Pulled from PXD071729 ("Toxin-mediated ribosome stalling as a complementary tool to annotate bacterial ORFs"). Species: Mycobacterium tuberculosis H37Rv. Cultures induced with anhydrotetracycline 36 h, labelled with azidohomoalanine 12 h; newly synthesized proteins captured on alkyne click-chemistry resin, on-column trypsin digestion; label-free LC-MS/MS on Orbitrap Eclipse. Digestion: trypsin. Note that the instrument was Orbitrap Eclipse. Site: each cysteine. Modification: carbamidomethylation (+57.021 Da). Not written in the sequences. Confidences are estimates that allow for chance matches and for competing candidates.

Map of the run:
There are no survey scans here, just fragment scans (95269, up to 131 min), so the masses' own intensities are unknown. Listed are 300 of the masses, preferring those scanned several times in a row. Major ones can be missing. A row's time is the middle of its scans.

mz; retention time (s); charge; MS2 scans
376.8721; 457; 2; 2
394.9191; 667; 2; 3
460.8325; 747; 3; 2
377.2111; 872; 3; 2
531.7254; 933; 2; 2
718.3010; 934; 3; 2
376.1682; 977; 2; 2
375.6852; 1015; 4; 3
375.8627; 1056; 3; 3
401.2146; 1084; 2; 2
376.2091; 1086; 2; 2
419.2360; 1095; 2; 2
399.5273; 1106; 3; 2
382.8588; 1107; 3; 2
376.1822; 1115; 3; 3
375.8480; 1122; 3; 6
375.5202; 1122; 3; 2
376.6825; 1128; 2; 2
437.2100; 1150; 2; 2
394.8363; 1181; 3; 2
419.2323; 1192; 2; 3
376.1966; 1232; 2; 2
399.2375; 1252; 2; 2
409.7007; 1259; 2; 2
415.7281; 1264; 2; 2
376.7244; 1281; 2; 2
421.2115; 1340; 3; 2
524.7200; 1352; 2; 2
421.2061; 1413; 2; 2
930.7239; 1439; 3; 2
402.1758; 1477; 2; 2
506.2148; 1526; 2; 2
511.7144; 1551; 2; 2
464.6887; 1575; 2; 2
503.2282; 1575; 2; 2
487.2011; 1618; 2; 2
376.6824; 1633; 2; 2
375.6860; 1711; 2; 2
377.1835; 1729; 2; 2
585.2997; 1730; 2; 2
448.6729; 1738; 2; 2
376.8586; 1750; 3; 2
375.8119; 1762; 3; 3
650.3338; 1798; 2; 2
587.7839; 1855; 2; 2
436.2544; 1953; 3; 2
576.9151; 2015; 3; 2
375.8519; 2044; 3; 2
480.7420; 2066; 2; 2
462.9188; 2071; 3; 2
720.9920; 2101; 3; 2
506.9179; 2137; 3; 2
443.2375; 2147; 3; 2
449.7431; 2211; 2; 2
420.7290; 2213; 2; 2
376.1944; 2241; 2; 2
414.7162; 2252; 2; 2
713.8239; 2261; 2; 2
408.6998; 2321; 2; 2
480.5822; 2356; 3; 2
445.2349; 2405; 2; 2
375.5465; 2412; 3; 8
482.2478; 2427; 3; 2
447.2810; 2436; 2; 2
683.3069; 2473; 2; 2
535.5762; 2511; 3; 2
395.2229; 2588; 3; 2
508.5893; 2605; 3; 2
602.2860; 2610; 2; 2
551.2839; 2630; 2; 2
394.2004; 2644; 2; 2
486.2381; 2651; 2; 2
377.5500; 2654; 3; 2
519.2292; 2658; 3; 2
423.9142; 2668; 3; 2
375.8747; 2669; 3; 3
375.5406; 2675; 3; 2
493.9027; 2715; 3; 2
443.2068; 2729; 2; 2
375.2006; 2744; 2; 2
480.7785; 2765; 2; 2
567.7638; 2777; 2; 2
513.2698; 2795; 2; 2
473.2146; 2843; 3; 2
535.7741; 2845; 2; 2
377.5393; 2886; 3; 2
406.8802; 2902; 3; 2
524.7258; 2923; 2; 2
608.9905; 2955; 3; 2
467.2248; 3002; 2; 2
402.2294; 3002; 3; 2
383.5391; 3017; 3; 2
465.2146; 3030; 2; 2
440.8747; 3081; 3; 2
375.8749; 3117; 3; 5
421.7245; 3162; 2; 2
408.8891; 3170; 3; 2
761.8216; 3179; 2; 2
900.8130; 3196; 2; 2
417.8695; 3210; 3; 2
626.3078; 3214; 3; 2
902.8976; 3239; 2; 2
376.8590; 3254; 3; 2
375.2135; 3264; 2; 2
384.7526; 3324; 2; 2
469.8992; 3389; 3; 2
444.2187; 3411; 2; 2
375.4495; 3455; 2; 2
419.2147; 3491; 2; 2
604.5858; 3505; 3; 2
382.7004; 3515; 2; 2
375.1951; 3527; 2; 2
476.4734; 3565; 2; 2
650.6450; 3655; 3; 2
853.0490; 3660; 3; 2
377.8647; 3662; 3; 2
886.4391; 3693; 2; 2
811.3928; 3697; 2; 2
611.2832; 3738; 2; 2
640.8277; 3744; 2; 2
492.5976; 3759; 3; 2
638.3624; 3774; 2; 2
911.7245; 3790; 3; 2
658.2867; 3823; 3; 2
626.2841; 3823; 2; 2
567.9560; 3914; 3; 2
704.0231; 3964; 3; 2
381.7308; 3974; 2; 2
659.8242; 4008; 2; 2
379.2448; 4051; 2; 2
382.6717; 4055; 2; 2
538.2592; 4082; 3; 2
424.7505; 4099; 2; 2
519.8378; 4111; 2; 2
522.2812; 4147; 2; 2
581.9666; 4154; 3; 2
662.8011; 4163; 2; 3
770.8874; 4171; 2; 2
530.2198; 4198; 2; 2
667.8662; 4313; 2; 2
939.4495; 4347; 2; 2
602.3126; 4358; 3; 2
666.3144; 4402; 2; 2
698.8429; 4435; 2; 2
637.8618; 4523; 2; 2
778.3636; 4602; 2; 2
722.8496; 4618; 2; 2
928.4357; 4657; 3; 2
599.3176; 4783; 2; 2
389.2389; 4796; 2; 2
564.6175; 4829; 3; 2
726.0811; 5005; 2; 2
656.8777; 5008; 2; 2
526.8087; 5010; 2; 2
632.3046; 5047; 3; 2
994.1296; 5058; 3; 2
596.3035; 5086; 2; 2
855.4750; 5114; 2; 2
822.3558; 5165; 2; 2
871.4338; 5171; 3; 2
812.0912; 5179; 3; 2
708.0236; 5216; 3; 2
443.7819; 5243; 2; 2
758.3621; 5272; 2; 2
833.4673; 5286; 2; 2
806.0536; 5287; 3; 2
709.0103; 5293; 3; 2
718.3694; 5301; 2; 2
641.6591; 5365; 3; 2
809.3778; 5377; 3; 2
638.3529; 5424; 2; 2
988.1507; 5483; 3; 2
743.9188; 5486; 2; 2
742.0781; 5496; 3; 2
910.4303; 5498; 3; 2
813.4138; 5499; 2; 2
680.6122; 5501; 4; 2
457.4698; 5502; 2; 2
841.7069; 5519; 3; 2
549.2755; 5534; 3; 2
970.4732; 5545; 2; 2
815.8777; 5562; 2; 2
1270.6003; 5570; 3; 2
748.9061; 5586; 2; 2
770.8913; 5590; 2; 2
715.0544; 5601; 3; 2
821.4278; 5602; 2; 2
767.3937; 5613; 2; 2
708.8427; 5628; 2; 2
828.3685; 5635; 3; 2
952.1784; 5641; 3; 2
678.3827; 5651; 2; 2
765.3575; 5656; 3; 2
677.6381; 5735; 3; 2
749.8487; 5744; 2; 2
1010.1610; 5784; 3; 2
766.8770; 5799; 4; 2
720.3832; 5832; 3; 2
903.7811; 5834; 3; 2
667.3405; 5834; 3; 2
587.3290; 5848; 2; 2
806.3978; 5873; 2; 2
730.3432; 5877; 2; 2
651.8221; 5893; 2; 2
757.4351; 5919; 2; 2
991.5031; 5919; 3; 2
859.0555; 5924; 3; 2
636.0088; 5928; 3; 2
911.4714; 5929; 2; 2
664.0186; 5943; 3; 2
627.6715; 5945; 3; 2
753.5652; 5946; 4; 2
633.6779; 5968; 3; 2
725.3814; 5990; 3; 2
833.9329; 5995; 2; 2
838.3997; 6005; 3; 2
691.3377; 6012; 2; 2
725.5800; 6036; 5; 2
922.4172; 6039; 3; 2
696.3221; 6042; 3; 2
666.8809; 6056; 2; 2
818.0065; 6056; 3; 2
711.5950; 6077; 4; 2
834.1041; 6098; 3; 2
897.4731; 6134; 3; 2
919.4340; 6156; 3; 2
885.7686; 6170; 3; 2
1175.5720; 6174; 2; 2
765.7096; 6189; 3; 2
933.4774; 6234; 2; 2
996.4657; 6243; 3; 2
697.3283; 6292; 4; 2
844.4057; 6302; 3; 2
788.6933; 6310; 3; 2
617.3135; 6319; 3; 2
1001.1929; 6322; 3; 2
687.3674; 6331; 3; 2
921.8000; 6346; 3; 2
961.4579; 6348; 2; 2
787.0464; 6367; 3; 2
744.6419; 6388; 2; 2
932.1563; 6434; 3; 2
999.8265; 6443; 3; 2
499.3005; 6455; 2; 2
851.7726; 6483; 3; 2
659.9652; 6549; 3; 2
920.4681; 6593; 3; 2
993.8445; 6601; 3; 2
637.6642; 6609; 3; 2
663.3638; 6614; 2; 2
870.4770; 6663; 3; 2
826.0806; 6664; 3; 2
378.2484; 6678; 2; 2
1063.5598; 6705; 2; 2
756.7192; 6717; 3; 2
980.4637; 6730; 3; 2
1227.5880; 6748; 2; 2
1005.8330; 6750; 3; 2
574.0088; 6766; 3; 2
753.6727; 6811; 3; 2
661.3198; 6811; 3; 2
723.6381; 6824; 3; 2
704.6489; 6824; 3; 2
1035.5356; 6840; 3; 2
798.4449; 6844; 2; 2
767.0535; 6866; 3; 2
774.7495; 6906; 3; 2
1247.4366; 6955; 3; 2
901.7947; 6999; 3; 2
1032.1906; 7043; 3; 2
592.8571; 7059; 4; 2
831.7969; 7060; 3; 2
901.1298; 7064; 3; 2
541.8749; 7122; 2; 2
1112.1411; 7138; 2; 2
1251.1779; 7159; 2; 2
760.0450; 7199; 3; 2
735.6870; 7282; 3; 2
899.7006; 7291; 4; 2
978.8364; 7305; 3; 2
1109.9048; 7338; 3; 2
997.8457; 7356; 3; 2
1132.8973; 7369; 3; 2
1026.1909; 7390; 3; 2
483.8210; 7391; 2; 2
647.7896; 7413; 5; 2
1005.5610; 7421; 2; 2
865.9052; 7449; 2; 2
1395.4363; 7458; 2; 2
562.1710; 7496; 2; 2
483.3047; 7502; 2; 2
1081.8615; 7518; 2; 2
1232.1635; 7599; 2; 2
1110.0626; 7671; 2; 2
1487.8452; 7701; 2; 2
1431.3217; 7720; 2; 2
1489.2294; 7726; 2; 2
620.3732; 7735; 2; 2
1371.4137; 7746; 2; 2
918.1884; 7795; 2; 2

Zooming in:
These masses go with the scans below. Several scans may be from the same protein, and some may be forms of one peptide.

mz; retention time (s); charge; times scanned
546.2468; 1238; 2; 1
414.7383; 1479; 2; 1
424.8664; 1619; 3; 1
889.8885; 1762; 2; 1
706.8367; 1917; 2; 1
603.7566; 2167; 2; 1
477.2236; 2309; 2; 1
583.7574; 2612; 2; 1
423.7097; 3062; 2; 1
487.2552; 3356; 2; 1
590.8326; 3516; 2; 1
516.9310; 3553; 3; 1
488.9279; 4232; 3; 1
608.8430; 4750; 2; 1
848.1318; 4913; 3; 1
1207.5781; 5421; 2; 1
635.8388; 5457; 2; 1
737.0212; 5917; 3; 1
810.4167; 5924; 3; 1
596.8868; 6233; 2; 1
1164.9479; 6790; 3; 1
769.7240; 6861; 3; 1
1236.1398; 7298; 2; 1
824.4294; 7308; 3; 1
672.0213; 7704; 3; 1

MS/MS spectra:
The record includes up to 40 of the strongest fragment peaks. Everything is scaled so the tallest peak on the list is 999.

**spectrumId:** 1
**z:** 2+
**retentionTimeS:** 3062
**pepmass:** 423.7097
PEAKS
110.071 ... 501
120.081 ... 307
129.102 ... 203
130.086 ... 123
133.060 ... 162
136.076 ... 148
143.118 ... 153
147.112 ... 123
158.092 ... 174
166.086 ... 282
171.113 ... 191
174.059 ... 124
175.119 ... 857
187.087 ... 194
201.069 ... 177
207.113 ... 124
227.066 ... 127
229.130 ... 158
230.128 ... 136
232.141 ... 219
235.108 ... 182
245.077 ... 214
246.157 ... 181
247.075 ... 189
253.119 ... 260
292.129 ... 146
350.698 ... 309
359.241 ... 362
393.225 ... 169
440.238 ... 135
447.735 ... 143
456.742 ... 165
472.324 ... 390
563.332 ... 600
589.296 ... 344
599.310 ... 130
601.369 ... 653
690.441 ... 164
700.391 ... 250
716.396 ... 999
Candidates, best first:
* AWLEDGR [90%]
Source protein: Probable glycerophosphodiester phosphodiesterase 1 (glpQ1, P9WMU3)
Assignments: 175.12 is y1 +R, 232.14 is y2 +G, 589.30 is y5 +LED, 158.09 is y1-NH3, 230.13 is a2
Probable co-eluting peptide: MDEILAR/2 at m/z 424.22, with 246.16 is y2, 247.08 is b2, 359.24 is y3, 472.32 is y4, 601.37 is y5, 716.40 is y6

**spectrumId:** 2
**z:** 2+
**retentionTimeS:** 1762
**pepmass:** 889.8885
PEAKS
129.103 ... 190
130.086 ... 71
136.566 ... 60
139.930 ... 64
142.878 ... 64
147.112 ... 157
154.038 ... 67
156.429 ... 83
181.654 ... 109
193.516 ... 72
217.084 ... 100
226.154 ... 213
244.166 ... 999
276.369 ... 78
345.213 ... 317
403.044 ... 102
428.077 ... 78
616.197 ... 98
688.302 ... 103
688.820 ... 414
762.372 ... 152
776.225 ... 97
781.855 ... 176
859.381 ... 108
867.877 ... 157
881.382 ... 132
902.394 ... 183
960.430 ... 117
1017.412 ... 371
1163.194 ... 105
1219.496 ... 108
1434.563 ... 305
Candidates, best first:
* TDADERVDDGTGSDTPK [99%]
Source protein: DUF3039 domain-containing protein (Rv2708c, I6X562)
Assignments: 147.11 is y1 +K, 244.17 is y2 +P, 345.21 is y3 +T, 762.37 is y8, 688.82 is y13++, 781.86 is y15++ +AD, 217.08 is b2 +TD, 688.30 is b6, 902.39 is b8 +VD, 1017.41 is b9 +D, 1434.56 is b14, 129.10 is y1-H2O, 130.09 is y1-NH3, 226.15 is y2-H2O, 859.38 is y9-H2O, 881.38 is prec-NH3++

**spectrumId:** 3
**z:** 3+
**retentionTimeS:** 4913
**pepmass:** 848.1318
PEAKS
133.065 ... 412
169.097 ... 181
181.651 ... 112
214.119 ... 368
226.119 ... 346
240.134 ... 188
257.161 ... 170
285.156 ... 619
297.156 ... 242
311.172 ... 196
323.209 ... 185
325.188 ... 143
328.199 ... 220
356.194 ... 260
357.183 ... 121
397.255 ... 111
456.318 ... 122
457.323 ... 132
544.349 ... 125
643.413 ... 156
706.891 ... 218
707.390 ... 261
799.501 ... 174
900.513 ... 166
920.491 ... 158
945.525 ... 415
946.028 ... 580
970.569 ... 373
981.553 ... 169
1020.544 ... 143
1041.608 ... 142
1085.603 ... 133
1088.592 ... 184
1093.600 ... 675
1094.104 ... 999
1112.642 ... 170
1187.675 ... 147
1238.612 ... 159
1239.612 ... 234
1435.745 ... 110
Candidates, best first: unassigned
A peptide near this m/z would explain some peaks: AAAAAPQAPPKPADTAAAGNGVVAALAAK/3 at m/z 847.80, with 214.12 is b3, 285.16 is b4, 356.19 is b5, 544.35 is y6, 643.41 is y7, 799.50 is y9, 970.57 is y11, 1041.61 is y12, 1112.64 is y13

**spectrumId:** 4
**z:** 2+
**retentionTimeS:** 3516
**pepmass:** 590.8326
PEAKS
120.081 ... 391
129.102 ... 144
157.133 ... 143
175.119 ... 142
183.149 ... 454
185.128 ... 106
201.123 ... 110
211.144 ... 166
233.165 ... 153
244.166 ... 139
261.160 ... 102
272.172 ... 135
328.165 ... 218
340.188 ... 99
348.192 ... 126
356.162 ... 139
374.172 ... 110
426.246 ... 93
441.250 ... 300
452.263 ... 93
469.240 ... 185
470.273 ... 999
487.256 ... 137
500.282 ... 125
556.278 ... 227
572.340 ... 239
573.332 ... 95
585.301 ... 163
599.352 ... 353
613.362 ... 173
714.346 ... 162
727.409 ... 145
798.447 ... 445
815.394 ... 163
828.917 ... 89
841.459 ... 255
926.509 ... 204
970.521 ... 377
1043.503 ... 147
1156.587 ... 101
Candidates, best first:
* PIEEVIAANPK [99%]
Source protein: Pre-mycofactocin synthase (mftD, P9WND7)
Assignments: 244.17 is y2 +PK, 500.28 is y5 +AAN, 613.36 is y6 +I, 970.52 is y9 +EEV, 211.14 is b2 +PI, 340.19 is b3 +E, 129.10 is y1-H2O, 183.15 is a2

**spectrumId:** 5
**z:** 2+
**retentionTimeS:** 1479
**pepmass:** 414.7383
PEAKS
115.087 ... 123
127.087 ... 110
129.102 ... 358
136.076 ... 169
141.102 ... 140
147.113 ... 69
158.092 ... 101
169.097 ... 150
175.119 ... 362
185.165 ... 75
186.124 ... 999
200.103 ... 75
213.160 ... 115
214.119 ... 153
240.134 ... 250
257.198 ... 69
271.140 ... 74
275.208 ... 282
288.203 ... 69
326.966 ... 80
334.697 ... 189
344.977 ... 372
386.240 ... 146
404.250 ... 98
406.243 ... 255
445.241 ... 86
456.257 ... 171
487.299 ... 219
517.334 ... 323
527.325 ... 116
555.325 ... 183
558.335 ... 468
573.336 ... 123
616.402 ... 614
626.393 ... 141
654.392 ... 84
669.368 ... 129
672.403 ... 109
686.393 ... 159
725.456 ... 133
Candidates, best first:
* AAQAAQLR [99%]
Source protein: Beta-phosphoglucomutase (Rv3400, P9WKZ7)
Assignments: 175.12 is y1 +R, 288.20 is y2 +L, 487.30 is y4 +AQ, 558.34 is y5 +A, 686.39 is y6 +Q, 271.14 is b3 +AAQ, 158.09 is y1-NH3, 669.37 is y6-NH3, 115.09 is a2

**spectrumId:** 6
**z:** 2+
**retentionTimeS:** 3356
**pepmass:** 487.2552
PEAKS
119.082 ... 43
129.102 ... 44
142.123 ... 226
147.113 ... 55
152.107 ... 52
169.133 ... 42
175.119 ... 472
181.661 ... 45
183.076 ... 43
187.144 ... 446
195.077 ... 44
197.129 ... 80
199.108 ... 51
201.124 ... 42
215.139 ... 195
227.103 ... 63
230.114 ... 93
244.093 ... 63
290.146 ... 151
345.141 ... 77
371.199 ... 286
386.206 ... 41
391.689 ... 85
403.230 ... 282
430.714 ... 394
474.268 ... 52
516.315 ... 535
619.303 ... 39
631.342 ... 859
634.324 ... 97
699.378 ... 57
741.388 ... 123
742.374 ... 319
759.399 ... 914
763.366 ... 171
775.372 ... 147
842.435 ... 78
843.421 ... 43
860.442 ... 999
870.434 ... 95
Candidates, best first:
* IPEEMNLK [90%]
Source protein: Pre-mycofactocin synthase (mftD, P9WND7)
Assignments: 147.11 is y1 +K, 634.32 is y5, 763.37 is y6 +E, 430.71 is y7++ +P, 129.10 is y1-H2O
Probable co-eluting peptide: ITQDLLDR/2 at m/z 487.27, with 175.12 is y1, 215.14 is b2, 290.15 is y2, 403.23 is y3, 516.32 is y4, 631.34 is y5, 759.40 is y6, 860.44 is y7

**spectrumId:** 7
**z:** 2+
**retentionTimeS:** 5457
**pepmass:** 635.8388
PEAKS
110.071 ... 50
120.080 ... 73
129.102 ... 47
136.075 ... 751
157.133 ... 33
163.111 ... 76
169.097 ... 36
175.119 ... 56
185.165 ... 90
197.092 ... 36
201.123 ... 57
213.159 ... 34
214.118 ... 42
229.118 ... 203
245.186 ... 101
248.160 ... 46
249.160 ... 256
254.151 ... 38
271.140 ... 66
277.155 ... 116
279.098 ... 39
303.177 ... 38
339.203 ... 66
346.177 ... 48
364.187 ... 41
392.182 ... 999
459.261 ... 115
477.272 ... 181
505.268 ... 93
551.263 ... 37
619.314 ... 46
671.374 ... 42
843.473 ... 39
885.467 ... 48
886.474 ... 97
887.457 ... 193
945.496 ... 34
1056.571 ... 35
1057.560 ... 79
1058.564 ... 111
Candidates, best first:
* VNGITDYFLTK [99%]
Source protein: Adenylosuccinate synthetase (purA, P9WHN3)
Assignments: 248.16 is y2 +TK, 671.37 is y5 +YFL, 887.46 is y7 +TD, 1057.56 is y9 +GI, 214.12 is b2 +VN, 271.14 is b3 +G, 129.10 is y1-H2O, 197.09 is b2-NH3, 120.08 is imm F, 136.08 is imm Y

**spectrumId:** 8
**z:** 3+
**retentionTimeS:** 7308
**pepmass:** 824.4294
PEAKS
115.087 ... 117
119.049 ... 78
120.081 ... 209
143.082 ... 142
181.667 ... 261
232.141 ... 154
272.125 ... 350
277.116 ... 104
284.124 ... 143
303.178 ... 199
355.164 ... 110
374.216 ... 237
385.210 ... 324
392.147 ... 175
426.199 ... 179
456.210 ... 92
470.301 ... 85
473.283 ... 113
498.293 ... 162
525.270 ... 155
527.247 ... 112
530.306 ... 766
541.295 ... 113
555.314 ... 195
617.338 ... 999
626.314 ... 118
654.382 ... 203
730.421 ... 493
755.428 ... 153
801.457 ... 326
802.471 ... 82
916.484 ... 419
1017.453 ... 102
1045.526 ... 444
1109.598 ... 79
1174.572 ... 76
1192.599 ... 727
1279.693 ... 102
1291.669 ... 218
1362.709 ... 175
Candidates, best first:
* AAELLGVTPDAAAVFEDALSGVAAGR [99%]
Source protein: Beta-phosphoglucomutase (Rv3400, P9WKZ7)
Assignments: 232.14 is y2 +GR, 303.18 is y3 +A, 374.22 is y4 +A, 473.28 is y5 +V, 530.31 is y6 +G, 617.34 is y7 +S, 730.42 is y8 +L, 801.46 is y9 +A, 916.48 is y10 +D, 1045.53 is y11 +E, 1192.60 is y12 +F, 1291.67 is y13 +V, 1362.71 is y14 +A, 143.08 is b2 +AA, 272.13 is b3 +E, 385.21 is b4 +L, 498.29 is b5 +L, 555.31 is b6 +G, 654.38 is b7 +V, 755.43 is b8 +T, 1109.60 is b12, 1279.69 is b14 +AV, 115.09 is a2, 470.30 is a5, 284.12 is int PDA, 355.16 is int PDAA, 392.15 is int FED, 426.20 is int PDAAA, 525.27 is int PDAAAV, 120.08 is imm F

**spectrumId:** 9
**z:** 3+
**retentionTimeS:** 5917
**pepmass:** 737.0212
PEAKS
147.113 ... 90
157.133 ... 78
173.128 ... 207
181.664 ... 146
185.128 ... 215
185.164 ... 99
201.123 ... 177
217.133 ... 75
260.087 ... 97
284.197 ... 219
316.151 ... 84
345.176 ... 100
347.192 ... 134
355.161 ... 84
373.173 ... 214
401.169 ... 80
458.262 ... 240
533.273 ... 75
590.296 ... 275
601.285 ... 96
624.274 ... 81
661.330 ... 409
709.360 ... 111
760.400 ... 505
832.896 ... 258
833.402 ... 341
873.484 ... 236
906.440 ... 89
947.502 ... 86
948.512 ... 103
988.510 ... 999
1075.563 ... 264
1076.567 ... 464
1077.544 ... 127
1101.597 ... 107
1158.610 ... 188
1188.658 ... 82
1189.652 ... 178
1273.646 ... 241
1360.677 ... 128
Candidates, best first:
* VGSGPFPTELFDEHGEYLSK [60%]
* something else [40%]
Source protein: Adenylosuccinate synthetase (purA, P9WHN3), if the peptide is right
Assignments: 147.11 is y1 +K, 833.40 is y7, 832.90 is y14++, 906.44 is y15++ +F
Probable co-eluting peptide: LSDGIDIVAGWAEK/2 at m/z 737.38, with 201.12 is b2, 316.15 is b3, 347.19 is y3, 373.17 is b4, 533.27 is y4, 590.30 is y5, 601.29 is b6, 661.33 is y6, 760.40 is y7, 873.48 is y8, 988.51 is y9, 1101.60 is y10, 1158.61 is y11, 1273.65 is y12, 1360.68 is y13

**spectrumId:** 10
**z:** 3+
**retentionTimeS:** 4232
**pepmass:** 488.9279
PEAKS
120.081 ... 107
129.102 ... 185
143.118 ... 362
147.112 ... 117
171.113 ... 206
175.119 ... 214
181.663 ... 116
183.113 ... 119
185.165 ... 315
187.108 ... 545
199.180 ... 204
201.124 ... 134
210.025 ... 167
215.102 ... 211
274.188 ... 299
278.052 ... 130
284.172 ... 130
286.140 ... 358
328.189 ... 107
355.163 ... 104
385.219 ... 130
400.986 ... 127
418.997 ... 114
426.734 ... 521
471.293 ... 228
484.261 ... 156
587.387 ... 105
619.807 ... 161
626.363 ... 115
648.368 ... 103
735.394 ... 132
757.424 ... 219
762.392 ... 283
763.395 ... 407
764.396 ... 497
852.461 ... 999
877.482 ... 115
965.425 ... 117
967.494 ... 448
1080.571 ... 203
Candidates, best first:
* VADVLDPEQLTHK [99%]
Source protein: Adenylosuccinate synthetase (purA, P9WHN3)
Assignments: 147.11 is y1 +K, 284.17 is y2 +H, 385.22 is y3 +T, 626.36 is y5 +QL, 852.46 is y7 +PE, 426.73 is y7++, 967.49 is y8 +D, 171.11 is b2 +VA, 286.14 is b3 +D, 1080.57 is b10, 129.10 is y1-H2O, 143.12 is a2, 328.19 is int DVL, 355.16 is int PEQ

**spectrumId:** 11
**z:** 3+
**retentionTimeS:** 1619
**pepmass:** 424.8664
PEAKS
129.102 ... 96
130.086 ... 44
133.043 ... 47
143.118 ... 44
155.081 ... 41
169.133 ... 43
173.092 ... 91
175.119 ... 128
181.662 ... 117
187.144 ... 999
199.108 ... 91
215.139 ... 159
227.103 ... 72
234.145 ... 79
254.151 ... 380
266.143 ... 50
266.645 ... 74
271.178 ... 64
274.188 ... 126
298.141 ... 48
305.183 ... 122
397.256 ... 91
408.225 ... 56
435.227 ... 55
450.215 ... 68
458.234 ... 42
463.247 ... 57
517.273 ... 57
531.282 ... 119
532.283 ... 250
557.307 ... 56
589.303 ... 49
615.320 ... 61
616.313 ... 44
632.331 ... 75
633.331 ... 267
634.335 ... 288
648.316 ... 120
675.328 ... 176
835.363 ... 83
Candidates, best first:
* PGSPVCPDCKR [80%]
* something else [20%]
Source protein: DUF3039 domain-containing protein (Rv2708c, I6X562), if the peptide is right
Assignments: 175.12 is y1 +R, 463.25 is y3 +CK, 675.33 is y5 +PD, 835.36 is y6 +C, 155.08 is b2 +PG, 133.04 is imm C(cam)

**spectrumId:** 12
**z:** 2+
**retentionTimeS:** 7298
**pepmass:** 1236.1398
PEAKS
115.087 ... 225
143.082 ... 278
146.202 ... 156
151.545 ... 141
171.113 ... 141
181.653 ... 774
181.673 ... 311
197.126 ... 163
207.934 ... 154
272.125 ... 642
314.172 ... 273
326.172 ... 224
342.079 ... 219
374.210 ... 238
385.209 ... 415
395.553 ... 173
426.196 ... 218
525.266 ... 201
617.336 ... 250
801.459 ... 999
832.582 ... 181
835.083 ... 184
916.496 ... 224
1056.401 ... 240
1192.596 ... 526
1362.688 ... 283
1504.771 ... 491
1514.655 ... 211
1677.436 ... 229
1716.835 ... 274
The same neutral mass as scan 8, in a different charge state and at about the same time. Recurring here: that scan's b3, b4, y4, y7, y9, y10, y12 and y14.
Candidates, best first:
* AAELLGVTPDAAAVFEDALSGVAAGR [90%]
Source protein: Beta-phosphoglucomutase (Rv3400, P9WKZ7)
Assignments: 374.21 is y4, 617.34 is y7 +SGV, 801.46 is y9 +AL, 916.50 is y10 +D, 1192.60 is y12 +FE, 1362.69 is y14 +AV, 1504.77 is y16 +AA, 1716.84 is y18 +PD, 143.08 is b2 +AA, 272.13 is b3 +E, 385.21 is b4 +L, 115.09 is a2, 171.11 is int LG, 314.17 is int AEL, 426.20 is int PDAAA, 525.27 is int PDAAAV

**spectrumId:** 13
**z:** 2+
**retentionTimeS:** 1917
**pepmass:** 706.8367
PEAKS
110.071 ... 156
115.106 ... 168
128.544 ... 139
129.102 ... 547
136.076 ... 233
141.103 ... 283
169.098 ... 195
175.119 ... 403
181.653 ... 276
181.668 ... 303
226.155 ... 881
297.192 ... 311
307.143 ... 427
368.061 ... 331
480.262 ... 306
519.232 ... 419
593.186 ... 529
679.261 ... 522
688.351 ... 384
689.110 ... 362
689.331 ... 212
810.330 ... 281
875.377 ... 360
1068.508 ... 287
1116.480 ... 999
Candidates, best first:
* APKPGSPVCPDCK [99%]
Source protein: DUF3039 domain-containing protein (Rv2708c, I6X562)
Assignments: 307.14 is y2 +CK, 519.23 is y4 +PD, 679.26 is y5 +C, 875.38 is y7 +PV, 1116.48 is y10 +PGS, 169.10 is b2 +AP, 297.19 is b3 +K, 129.10 is y1-H2O, 141.10 is a2

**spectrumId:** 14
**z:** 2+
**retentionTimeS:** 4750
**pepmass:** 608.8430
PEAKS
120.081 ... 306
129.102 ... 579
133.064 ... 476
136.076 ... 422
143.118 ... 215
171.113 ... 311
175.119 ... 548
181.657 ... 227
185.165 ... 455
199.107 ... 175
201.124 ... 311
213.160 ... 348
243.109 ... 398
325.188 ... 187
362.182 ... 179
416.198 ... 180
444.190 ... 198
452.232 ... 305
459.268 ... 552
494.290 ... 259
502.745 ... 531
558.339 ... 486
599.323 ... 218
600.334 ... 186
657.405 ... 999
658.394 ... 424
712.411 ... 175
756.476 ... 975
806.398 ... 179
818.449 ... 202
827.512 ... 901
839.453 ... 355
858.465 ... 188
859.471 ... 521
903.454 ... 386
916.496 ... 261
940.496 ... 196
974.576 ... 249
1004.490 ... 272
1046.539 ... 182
Candidates, best first:
* AGNFAVVVGINR [99%]
Source protein: Beta-phosphoglucomutase (Rv3400, P9WKZ7)
Assignments: 175.12 is y1 +R, 459.27 is y4 +GIN, 558.34 is y5 +V, 657.41 is y6 +V, 756.48 is y7 +V, 827.51 is y8 +A, 974.58 is y9 +F, 243.11 is b3 +AGN, 444.19 is b5-NH3, 600.33 is prec-NH3++, 120.08 is imm F

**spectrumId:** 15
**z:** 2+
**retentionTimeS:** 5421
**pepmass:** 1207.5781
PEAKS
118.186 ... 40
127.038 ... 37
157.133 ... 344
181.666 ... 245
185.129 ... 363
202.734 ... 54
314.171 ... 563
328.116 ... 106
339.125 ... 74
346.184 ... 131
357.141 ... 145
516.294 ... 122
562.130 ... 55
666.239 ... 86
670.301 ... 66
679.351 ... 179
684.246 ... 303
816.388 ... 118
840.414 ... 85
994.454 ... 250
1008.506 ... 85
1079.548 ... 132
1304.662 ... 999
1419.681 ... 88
Candidates, best first:
* AIEIPDGSPDDPGAAETVYGLGNR [90%]
Source protein: Beta-phosphoglucomutase (Rv3400, P9WKZ7)
Assignments: 346.18 is y3 +GNR, 516.29 is y5 +GL, 679.35 is y6 +Y, 1008.51 is y9 +ETV, 1079.55 is y10 +A, 1304.66 is y13 +PGA, 1419.68 is y14 +D, 816.39 is y16++ +PD, 994.45 is y20++, 185.13 is b2 +AI, 314.17 is b3 +E, 157.13 is a2, 328.12 is int PDD, 357.14 is int PDGS

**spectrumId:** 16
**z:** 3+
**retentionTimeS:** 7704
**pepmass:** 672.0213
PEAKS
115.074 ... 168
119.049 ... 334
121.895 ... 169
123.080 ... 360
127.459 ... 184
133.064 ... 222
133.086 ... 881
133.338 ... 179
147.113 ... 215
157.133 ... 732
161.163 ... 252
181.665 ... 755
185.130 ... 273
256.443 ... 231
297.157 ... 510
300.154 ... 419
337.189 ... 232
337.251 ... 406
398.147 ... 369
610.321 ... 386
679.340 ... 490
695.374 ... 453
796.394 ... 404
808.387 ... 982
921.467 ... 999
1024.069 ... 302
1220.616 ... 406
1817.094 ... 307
Candidates, best first:
* ALDPAQVVDALLEQAEGFK [90%]
Source protein: Adenylosuccinate synthetase (purA, P9WHN3)
Assignments: 147.11 is y1 +K, 679.34 is y6, 808.39 is y7 +E, 921.47 is y8 +L, 1220.62 is y11 +DAL, 185.13 is b2 +AL, 300.15 is b3 +D, 695.37 is b7, 157.13 is a2, 297.16 is int PAQ, 610.32 is int PAQVVD

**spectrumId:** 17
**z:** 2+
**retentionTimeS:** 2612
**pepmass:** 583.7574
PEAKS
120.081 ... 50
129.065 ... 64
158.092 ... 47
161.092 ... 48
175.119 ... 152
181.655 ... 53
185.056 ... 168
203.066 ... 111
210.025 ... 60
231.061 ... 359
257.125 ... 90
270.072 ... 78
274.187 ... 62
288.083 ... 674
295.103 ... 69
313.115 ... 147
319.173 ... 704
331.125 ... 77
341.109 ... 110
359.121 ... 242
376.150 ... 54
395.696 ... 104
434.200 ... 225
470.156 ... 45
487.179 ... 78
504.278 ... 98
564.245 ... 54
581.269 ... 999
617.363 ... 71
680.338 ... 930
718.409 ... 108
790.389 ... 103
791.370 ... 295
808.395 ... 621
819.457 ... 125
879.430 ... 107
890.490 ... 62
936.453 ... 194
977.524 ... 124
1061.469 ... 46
Candidates, best first:
* DDGAQVFDGSR [99%]
Source protein: Beta-phosphoglucomutase (Rv3400, P9WKZ7)
Assignments: 175.12 is y1 +R, 319.17 is y3 +GS, 434.20 is y4 +D, 581.27 is y5 +F, 680.34 is y6 +V, 808.40 is y7 +Q, 879.43 is y8 +A, 936.45 is y9 +G, 231.06 is b2 +DD, 288.08 is b3 +G, 359.12 is b4 +A, 487.18 is b5 +Q, 158.09 is y1-NH3, 564.25 is y5-NH3, 790.39 is y7-H2O, 791.37 is y7-NH3, 395.70 is y7-H2O++, 270.07 is b3-H2O, 341.11 is b4-H2O, 470.16 is b5-NH3, 203.07 is a2, 331.13 is a4, 129.07 is int GA, 257.13 is int GAQ, 120.08 is imm F
Probable co-eluting peptide: TSSATTITEVR/2 at m/z 583.31, with 274.19 is y2, 504.28 is y4, 617.36 is y5, 718.41 is y6, 819.46 is y7, 890.49 is y8, 977.52 is y9

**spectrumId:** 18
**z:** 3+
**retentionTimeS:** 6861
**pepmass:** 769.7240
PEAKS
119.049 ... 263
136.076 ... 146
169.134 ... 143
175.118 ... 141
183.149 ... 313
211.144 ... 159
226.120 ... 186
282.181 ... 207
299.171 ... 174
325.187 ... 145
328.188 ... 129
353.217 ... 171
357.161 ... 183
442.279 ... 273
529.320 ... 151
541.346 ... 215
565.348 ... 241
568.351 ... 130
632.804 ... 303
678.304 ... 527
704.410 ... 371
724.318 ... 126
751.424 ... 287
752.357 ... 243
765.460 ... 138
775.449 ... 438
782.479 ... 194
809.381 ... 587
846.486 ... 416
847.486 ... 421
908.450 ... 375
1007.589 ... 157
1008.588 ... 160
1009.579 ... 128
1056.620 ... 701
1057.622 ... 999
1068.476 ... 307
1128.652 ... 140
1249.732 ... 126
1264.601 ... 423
Candidates, best first:
* LDVLSSLESVPVCVGYEIDGR [90%]
Source protein: Adenylosuccinate synthetase (purA, P9WHN3)
Assignments: 175.12 is y1 +R, 752.36 is y6, 809.38 is y7 +G, 908.45 is y8 +V, 1068.48 is y9 +C, 1264.60 is y11 +PV, 632.80 is y11++, 328.19 is b3 +LDV, 357.16 is int PVC, 136.08 is imm Y
Probable co-eluting peptide: LGQLGVTLPQVAAPLAAYVPAVR/3 at m/z 768.79, with 299.17 is b3, 442.28 is y4, 541.35 is y5, 704.41 is y6, 775.45 is y7, 782.48 is b8, 846.49 is y8, 1007.59 is b10, 1056.62 is y10

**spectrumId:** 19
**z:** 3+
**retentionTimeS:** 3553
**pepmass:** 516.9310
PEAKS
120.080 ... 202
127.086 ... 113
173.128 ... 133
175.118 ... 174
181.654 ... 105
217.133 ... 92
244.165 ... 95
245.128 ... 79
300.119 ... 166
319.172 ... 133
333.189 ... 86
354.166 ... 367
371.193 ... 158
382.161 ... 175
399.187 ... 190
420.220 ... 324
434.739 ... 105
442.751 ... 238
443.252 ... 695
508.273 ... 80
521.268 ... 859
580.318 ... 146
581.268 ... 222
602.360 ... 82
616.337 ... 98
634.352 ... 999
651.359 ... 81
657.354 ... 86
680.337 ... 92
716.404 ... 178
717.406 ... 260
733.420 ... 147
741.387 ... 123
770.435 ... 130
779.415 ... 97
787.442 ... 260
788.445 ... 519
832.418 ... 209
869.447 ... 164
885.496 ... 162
Compared with scan 17, the neutral mass is about 382.27 Da heavier. Recurring here: that scan's y1, y3, y5 and y6. Moved by the same mass: that scan's b4 to 741.39 (b7 here), b5 to 869.45 (b8 here).
Candidates, best first:
* LLRDDGAQVFDGSR [90%]
Source protein: Beta-phosphoglucomutase (Rv3400, P9WKZ7)
Assignments: 175.12 is y1 +R, 319.17 is y3 +GS, 581.27 is y5 +FD, 680.34 is y6 +V, 741.39 is b7, 869.45 is b8 +Q, 120.08 is imm F
Probable co-eluting peptide: RPGTPAAQLDGQLPK/3 at m/z 516.95, with 244.17 is y2, 580.32 is b6, 651.36 is b7, 657.35 is y6, 770.44 is y7, 779.42 is b8

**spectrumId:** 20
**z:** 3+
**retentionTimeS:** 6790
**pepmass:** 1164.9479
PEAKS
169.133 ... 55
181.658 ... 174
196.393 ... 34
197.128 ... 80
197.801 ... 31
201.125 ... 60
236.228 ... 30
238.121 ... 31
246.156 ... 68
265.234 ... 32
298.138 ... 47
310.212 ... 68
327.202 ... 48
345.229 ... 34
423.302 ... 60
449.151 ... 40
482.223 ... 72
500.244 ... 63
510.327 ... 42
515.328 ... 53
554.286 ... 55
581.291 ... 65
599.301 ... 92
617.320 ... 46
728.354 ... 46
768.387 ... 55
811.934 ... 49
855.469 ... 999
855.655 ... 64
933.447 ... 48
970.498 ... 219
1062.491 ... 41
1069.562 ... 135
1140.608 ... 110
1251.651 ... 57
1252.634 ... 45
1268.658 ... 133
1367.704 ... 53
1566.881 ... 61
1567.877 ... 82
Candidates, best first:
* DLSTTVMGQEVSLPVIISPTGVQAVDPGGEVAVAR [90%]
Source protein: Pre-mycofactocin synthase (mftD, P9WND7)
Assignments: 246.16 is y2 +AR, 345.23 is y3 +V, 515.33 is y5 +VA, 855.47 is y9, 970.50 is y10 +D, 1069.56 is y11 +V, 1140.61 is y12 +A, 1268.66 is y13 +Q, 1367.70 is y14 +V, 811.93 is y17++ +PTG, 617.32 is b6, 933.45 is b9 +MGQ, 1062.49 is b10 +E, 1251.65 is y13-NH3, 298.14 is b3-H2O, 500.24 is b5-H2O, 599.30 is b6-H2O, 201.13 is a2, 169.13 is int PV-CO, 197.13 is int PV, 310.21 is int LPV, 510.33 is int PVIIS

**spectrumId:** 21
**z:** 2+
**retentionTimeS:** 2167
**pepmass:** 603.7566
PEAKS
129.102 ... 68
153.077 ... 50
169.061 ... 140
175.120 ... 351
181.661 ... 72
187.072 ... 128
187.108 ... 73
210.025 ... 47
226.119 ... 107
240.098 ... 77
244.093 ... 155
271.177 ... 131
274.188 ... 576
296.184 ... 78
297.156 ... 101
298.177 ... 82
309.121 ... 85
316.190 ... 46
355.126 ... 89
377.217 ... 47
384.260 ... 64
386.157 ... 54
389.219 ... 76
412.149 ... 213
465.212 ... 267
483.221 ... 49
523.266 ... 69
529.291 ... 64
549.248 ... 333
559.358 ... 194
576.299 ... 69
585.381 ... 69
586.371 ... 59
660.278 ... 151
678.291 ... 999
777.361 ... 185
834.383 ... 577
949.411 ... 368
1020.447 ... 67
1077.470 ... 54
Candidates, best first:
* EGADGVECDVR [99%]
Source protein: Probable glycerophosphodiester phosphodiesterase 1 (glpQ1, P9WMU3)
Assignments: 175.12 is y1 +R, 274.19 is y2 +V, 389.22 is y3 +D, 549.25 is y4 +C, 678.29 is y5 +E, 777.36 is y6 +V, 834.38 is y7 +G, 949.41 is y8 +D, 1020.45 is y9 +A, 1077.47 is y10 +G, 187.07 is b2 +EG, 660.28 is y5-H2O, 169.06 is b2-H2O, 240.10 is b3-H2O, 355.13 is b4-H2O, 412.15 is b5-H2O, 244.09 is int GAD

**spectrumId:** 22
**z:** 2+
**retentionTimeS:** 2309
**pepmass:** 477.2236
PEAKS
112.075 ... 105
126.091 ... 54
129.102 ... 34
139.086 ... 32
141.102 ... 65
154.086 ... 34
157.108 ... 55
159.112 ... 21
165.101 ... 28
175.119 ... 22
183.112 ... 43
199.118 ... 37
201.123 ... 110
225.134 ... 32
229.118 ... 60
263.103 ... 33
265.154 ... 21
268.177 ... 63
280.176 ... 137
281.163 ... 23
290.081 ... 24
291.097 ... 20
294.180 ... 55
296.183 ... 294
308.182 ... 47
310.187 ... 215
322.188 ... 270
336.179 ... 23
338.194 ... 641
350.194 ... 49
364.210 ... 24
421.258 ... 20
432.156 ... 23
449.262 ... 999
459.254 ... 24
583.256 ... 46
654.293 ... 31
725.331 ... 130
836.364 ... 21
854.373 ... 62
Candidates, best first:
* VEAACEFK [90%]
Source protein: Adenylosuccinate synthetase (purA, P9WHN3)
Assignments: 294.18 is y2 +FK, 583.26 is y4 +CE, 654.29 is y5 +A, 725.33 is y6 +A, 854.37 is y7 +E, 229.12 is b2 +VE, 129.10 is y1-H2O, 836.36 is y7-H2O, 201.12 is a2

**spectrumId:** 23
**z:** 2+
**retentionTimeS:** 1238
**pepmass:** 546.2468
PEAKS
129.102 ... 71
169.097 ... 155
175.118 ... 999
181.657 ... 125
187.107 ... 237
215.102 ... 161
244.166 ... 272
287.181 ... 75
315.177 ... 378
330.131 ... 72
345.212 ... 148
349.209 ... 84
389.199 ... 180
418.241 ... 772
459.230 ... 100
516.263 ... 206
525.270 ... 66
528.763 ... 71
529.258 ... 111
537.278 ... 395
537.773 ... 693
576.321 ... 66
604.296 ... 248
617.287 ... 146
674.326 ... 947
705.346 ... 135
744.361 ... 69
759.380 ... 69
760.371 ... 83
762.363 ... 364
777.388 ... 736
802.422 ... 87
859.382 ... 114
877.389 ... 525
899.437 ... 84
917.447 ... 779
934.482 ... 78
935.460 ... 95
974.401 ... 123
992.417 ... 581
Against scan 2, the neutral mass is about 687.28 Da lighter. Recurring here: scan 2's y2, y3 and y8. Shifted by that mass: that scan's b9 to 330.13 (b3 here).
Candidates, best first:
* VDDGTGSDTPK [99%]
Source protein: DUF3039 domain-containing protein (Rv2708c, I6X562)
Assignments: 244.17 is y2 +PK, 345.21 is y3 +T, 604.30 is y6 +GSD, 705.35 is y7 +T, 762.36 is y8 +G, 877.39 is y9 +D, 992.42 is y10 +D, 215.10 is b2 +VD, 330.13 is b3 +D, 129.10 is y1-H2O, 529.26 is y5-H2O, 744.36 is y8-H2O, 859.38 is y9-H2O, 974.40 is y10-H2O, 187.11 is a2

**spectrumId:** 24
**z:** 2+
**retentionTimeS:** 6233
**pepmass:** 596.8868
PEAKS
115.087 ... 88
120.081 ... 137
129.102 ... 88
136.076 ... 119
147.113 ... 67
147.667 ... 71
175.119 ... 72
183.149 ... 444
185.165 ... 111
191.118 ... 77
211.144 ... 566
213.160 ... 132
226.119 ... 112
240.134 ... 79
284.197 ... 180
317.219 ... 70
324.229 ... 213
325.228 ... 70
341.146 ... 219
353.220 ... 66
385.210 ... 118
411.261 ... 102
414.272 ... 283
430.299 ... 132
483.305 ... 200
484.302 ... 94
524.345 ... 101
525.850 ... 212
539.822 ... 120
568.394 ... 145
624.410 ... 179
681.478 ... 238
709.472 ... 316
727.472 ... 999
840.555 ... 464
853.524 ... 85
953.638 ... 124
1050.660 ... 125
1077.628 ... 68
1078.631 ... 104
Candidates, best first:
* AAPLLPTVLLGK [99%]
Source protein: Probable glycerophosphodiester phosphodiesterase 1 (glpQ1, P9WMU3)
Assignments: 147.11 is y1 +K, 317.22 is y3 +LG, 430.30 is y4 +L, 727.47 is y7 +PTV, 840.56 is y8 +L, 953.64 is y9 +L, 525.85 is y10++ +P, 240.13 is b3 +AAP, 353.22 is b4 +L, 129.10 is y1-H2O, 115.09 is a2, 284.20 is int LLG, 324.23 is int PLL, 411.26 is int LPTV, 524.35 is int PTVLL
Probable co-eluting peptide: RGGIVILPQDLPIPAVK/3 at m/z 596.04, with 414.27 is y4, 483.31 is b5, 624.41 is y6, 709.47 is b7, 1077.63 is y10

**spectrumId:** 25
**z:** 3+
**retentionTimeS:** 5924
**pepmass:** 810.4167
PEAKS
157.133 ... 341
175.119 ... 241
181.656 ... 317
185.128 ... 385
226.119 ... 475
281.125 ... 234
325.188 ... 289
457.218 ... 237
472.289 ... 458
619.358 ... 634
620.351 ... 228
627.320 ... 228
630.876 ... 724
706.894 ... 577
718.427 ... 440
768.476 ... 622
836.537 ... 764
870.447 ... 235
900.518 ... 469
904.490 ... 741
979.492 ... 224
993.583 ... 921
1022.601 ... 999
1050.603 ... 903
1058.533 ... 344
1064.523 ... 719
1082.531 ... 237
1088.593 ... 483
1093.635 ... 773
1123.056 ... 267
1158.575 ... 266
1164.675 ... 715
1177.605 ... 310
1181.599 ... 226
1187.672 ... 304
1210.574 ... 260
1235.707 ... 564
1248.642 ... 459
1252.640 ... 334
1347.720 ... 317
Candidates, best first:
* IAESAVMGSHVVALCGEVFPVTR [99%]
Source protein: DUF3039 domain-containing protein (Rv2708c, I6X562)
Assignments: 175.12 is y1 +R, 472.29 is y4 +PVT, 619.36 is y5 +F, 718.43 is y6 +V, 904.49 is y8 +GE, 1064.52 is y9 +C, 1177.61 is y10 +L, 1248.64 is y11 +A, 1347.72 is y12 +V, 1058.53 is y20++, 1123.06 is y21++ +E, 1158.58 is y22++ +A, 185.13 is b2 +IA, 1082.53 is b11, 1181.60 is b12 +V, 1252.64 is b13 +A, 979.49 is b19++, 157.13 is a2
Probable co-eluting peptide: MLDPLGPGAPVLVAGGR/2 at m/z 810.45, with 627.32 is b6, 768.48 is y8, 993.58 is y11, 1050.60 is y12

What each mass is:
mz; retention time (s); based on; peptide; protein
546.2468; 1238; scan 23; VDDGTGSDTPK; DUF3039 domain-containing protein (I6X562)
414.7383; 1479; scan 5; AAQAAQLR; Rv3400
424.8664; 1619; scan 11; PGSPVCPDCKR (uncertain); DUF3039 domain-containing protein (I6X562), if the peptide is right
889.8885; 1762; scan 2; TDADERVDDGTGSDTPK; DUF3039 domain-containing protein (I6X562)
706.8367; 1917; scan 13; APKPGSPVCPDCK; DUF3039 domain-containing protein (I6X562)
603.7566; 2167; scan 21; EGADGVECDVR; glpQ1
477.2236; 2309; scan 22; VEAACEFK; purA
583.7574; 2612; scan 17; DDGAQVFDGSR; Rv3400
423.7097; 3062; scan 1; AWLEDGR; glpQ1
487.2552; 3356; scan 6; IPEEMNLK; mftD
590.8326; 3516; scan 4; PIEEVIAANPK; mftD
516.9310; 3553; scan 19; LLRDDGAQVFDGSR; Rv3400
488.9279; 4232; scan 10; VADVLDPEQLTHK; purA
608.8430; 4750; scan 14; AGNFAVVVGINR; Rv3400
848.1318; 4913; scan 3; not assigned; -
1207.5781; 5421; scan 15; AIEIPDGSPDDPGAAETVYGLGNR; Rv3400
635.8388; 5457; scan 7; VNGITDYFLTK; purA
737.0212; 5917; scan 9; VGSGPFPTELFDEHGEYLSK (uncertain); purA, if the peptide is right
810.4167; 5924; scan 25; IAESAVMGSHVVALCGEVFPVTR; DUF3039 domain-containing protein (I6X562)
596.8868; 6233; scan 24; AAPLLPTVLLGK; glpQ1
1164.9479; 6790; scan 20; DLSTTVMGQEVSLPVIISPTGVQAVDPGGEVAVAR; mftD
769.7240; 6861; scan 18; LDVLSSLESVPVCVGYEIDGR; purA
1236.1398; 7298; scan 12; AAELLGVTPDAAAVFEDALSGVAAGR; Rv3400
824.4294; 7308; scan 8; AAELLGVTPDAAAVFEDALSGVAAGR; Rv3400
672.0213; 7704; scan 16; ALDPAQVVDALLEQAEGFK; purA

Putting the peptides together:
- Scans 1, 21 and 24: 3 peptides of Probable glycerophosphodiester phosphodiesterase 1 (glpQ1, P9WMU3). These scans cover residues 38-48, 177-188 and 262-268 of its 274 residues.
- Scans 2, 13, 23 and 25: 4 peptides of DUF3039 domain-containing protein (Rv2708c, I6X562). These scans cover residues 12-28 and 38-73 of its 82 residues. Scan 11 may belong here too.
- Scans 4, 6 and 20: 3 peptides of Pre-mycofactocin synthase (mftD, P9WND7). These scans cover residues 62-96, 114-124 and 172-179 of its 396 residues.
- Scans 5, 8, 12, 14, 15, 17 and 19: 6 peptides of Beta-phosphoglucomutase (Rv3400, P9WKZ7). These scans cover residues 94-117, 125-138, 199-236 and 240-247 of its 262 residues.
- Scans 7, 10, 16, 18 and 22: 5 peptides of Adenylosuccinate synthetase (purA, P9WHN3). These scans cover residues 148-168, 180-198 and 321-352 of its 432 residues. Scan 9 may belong here too.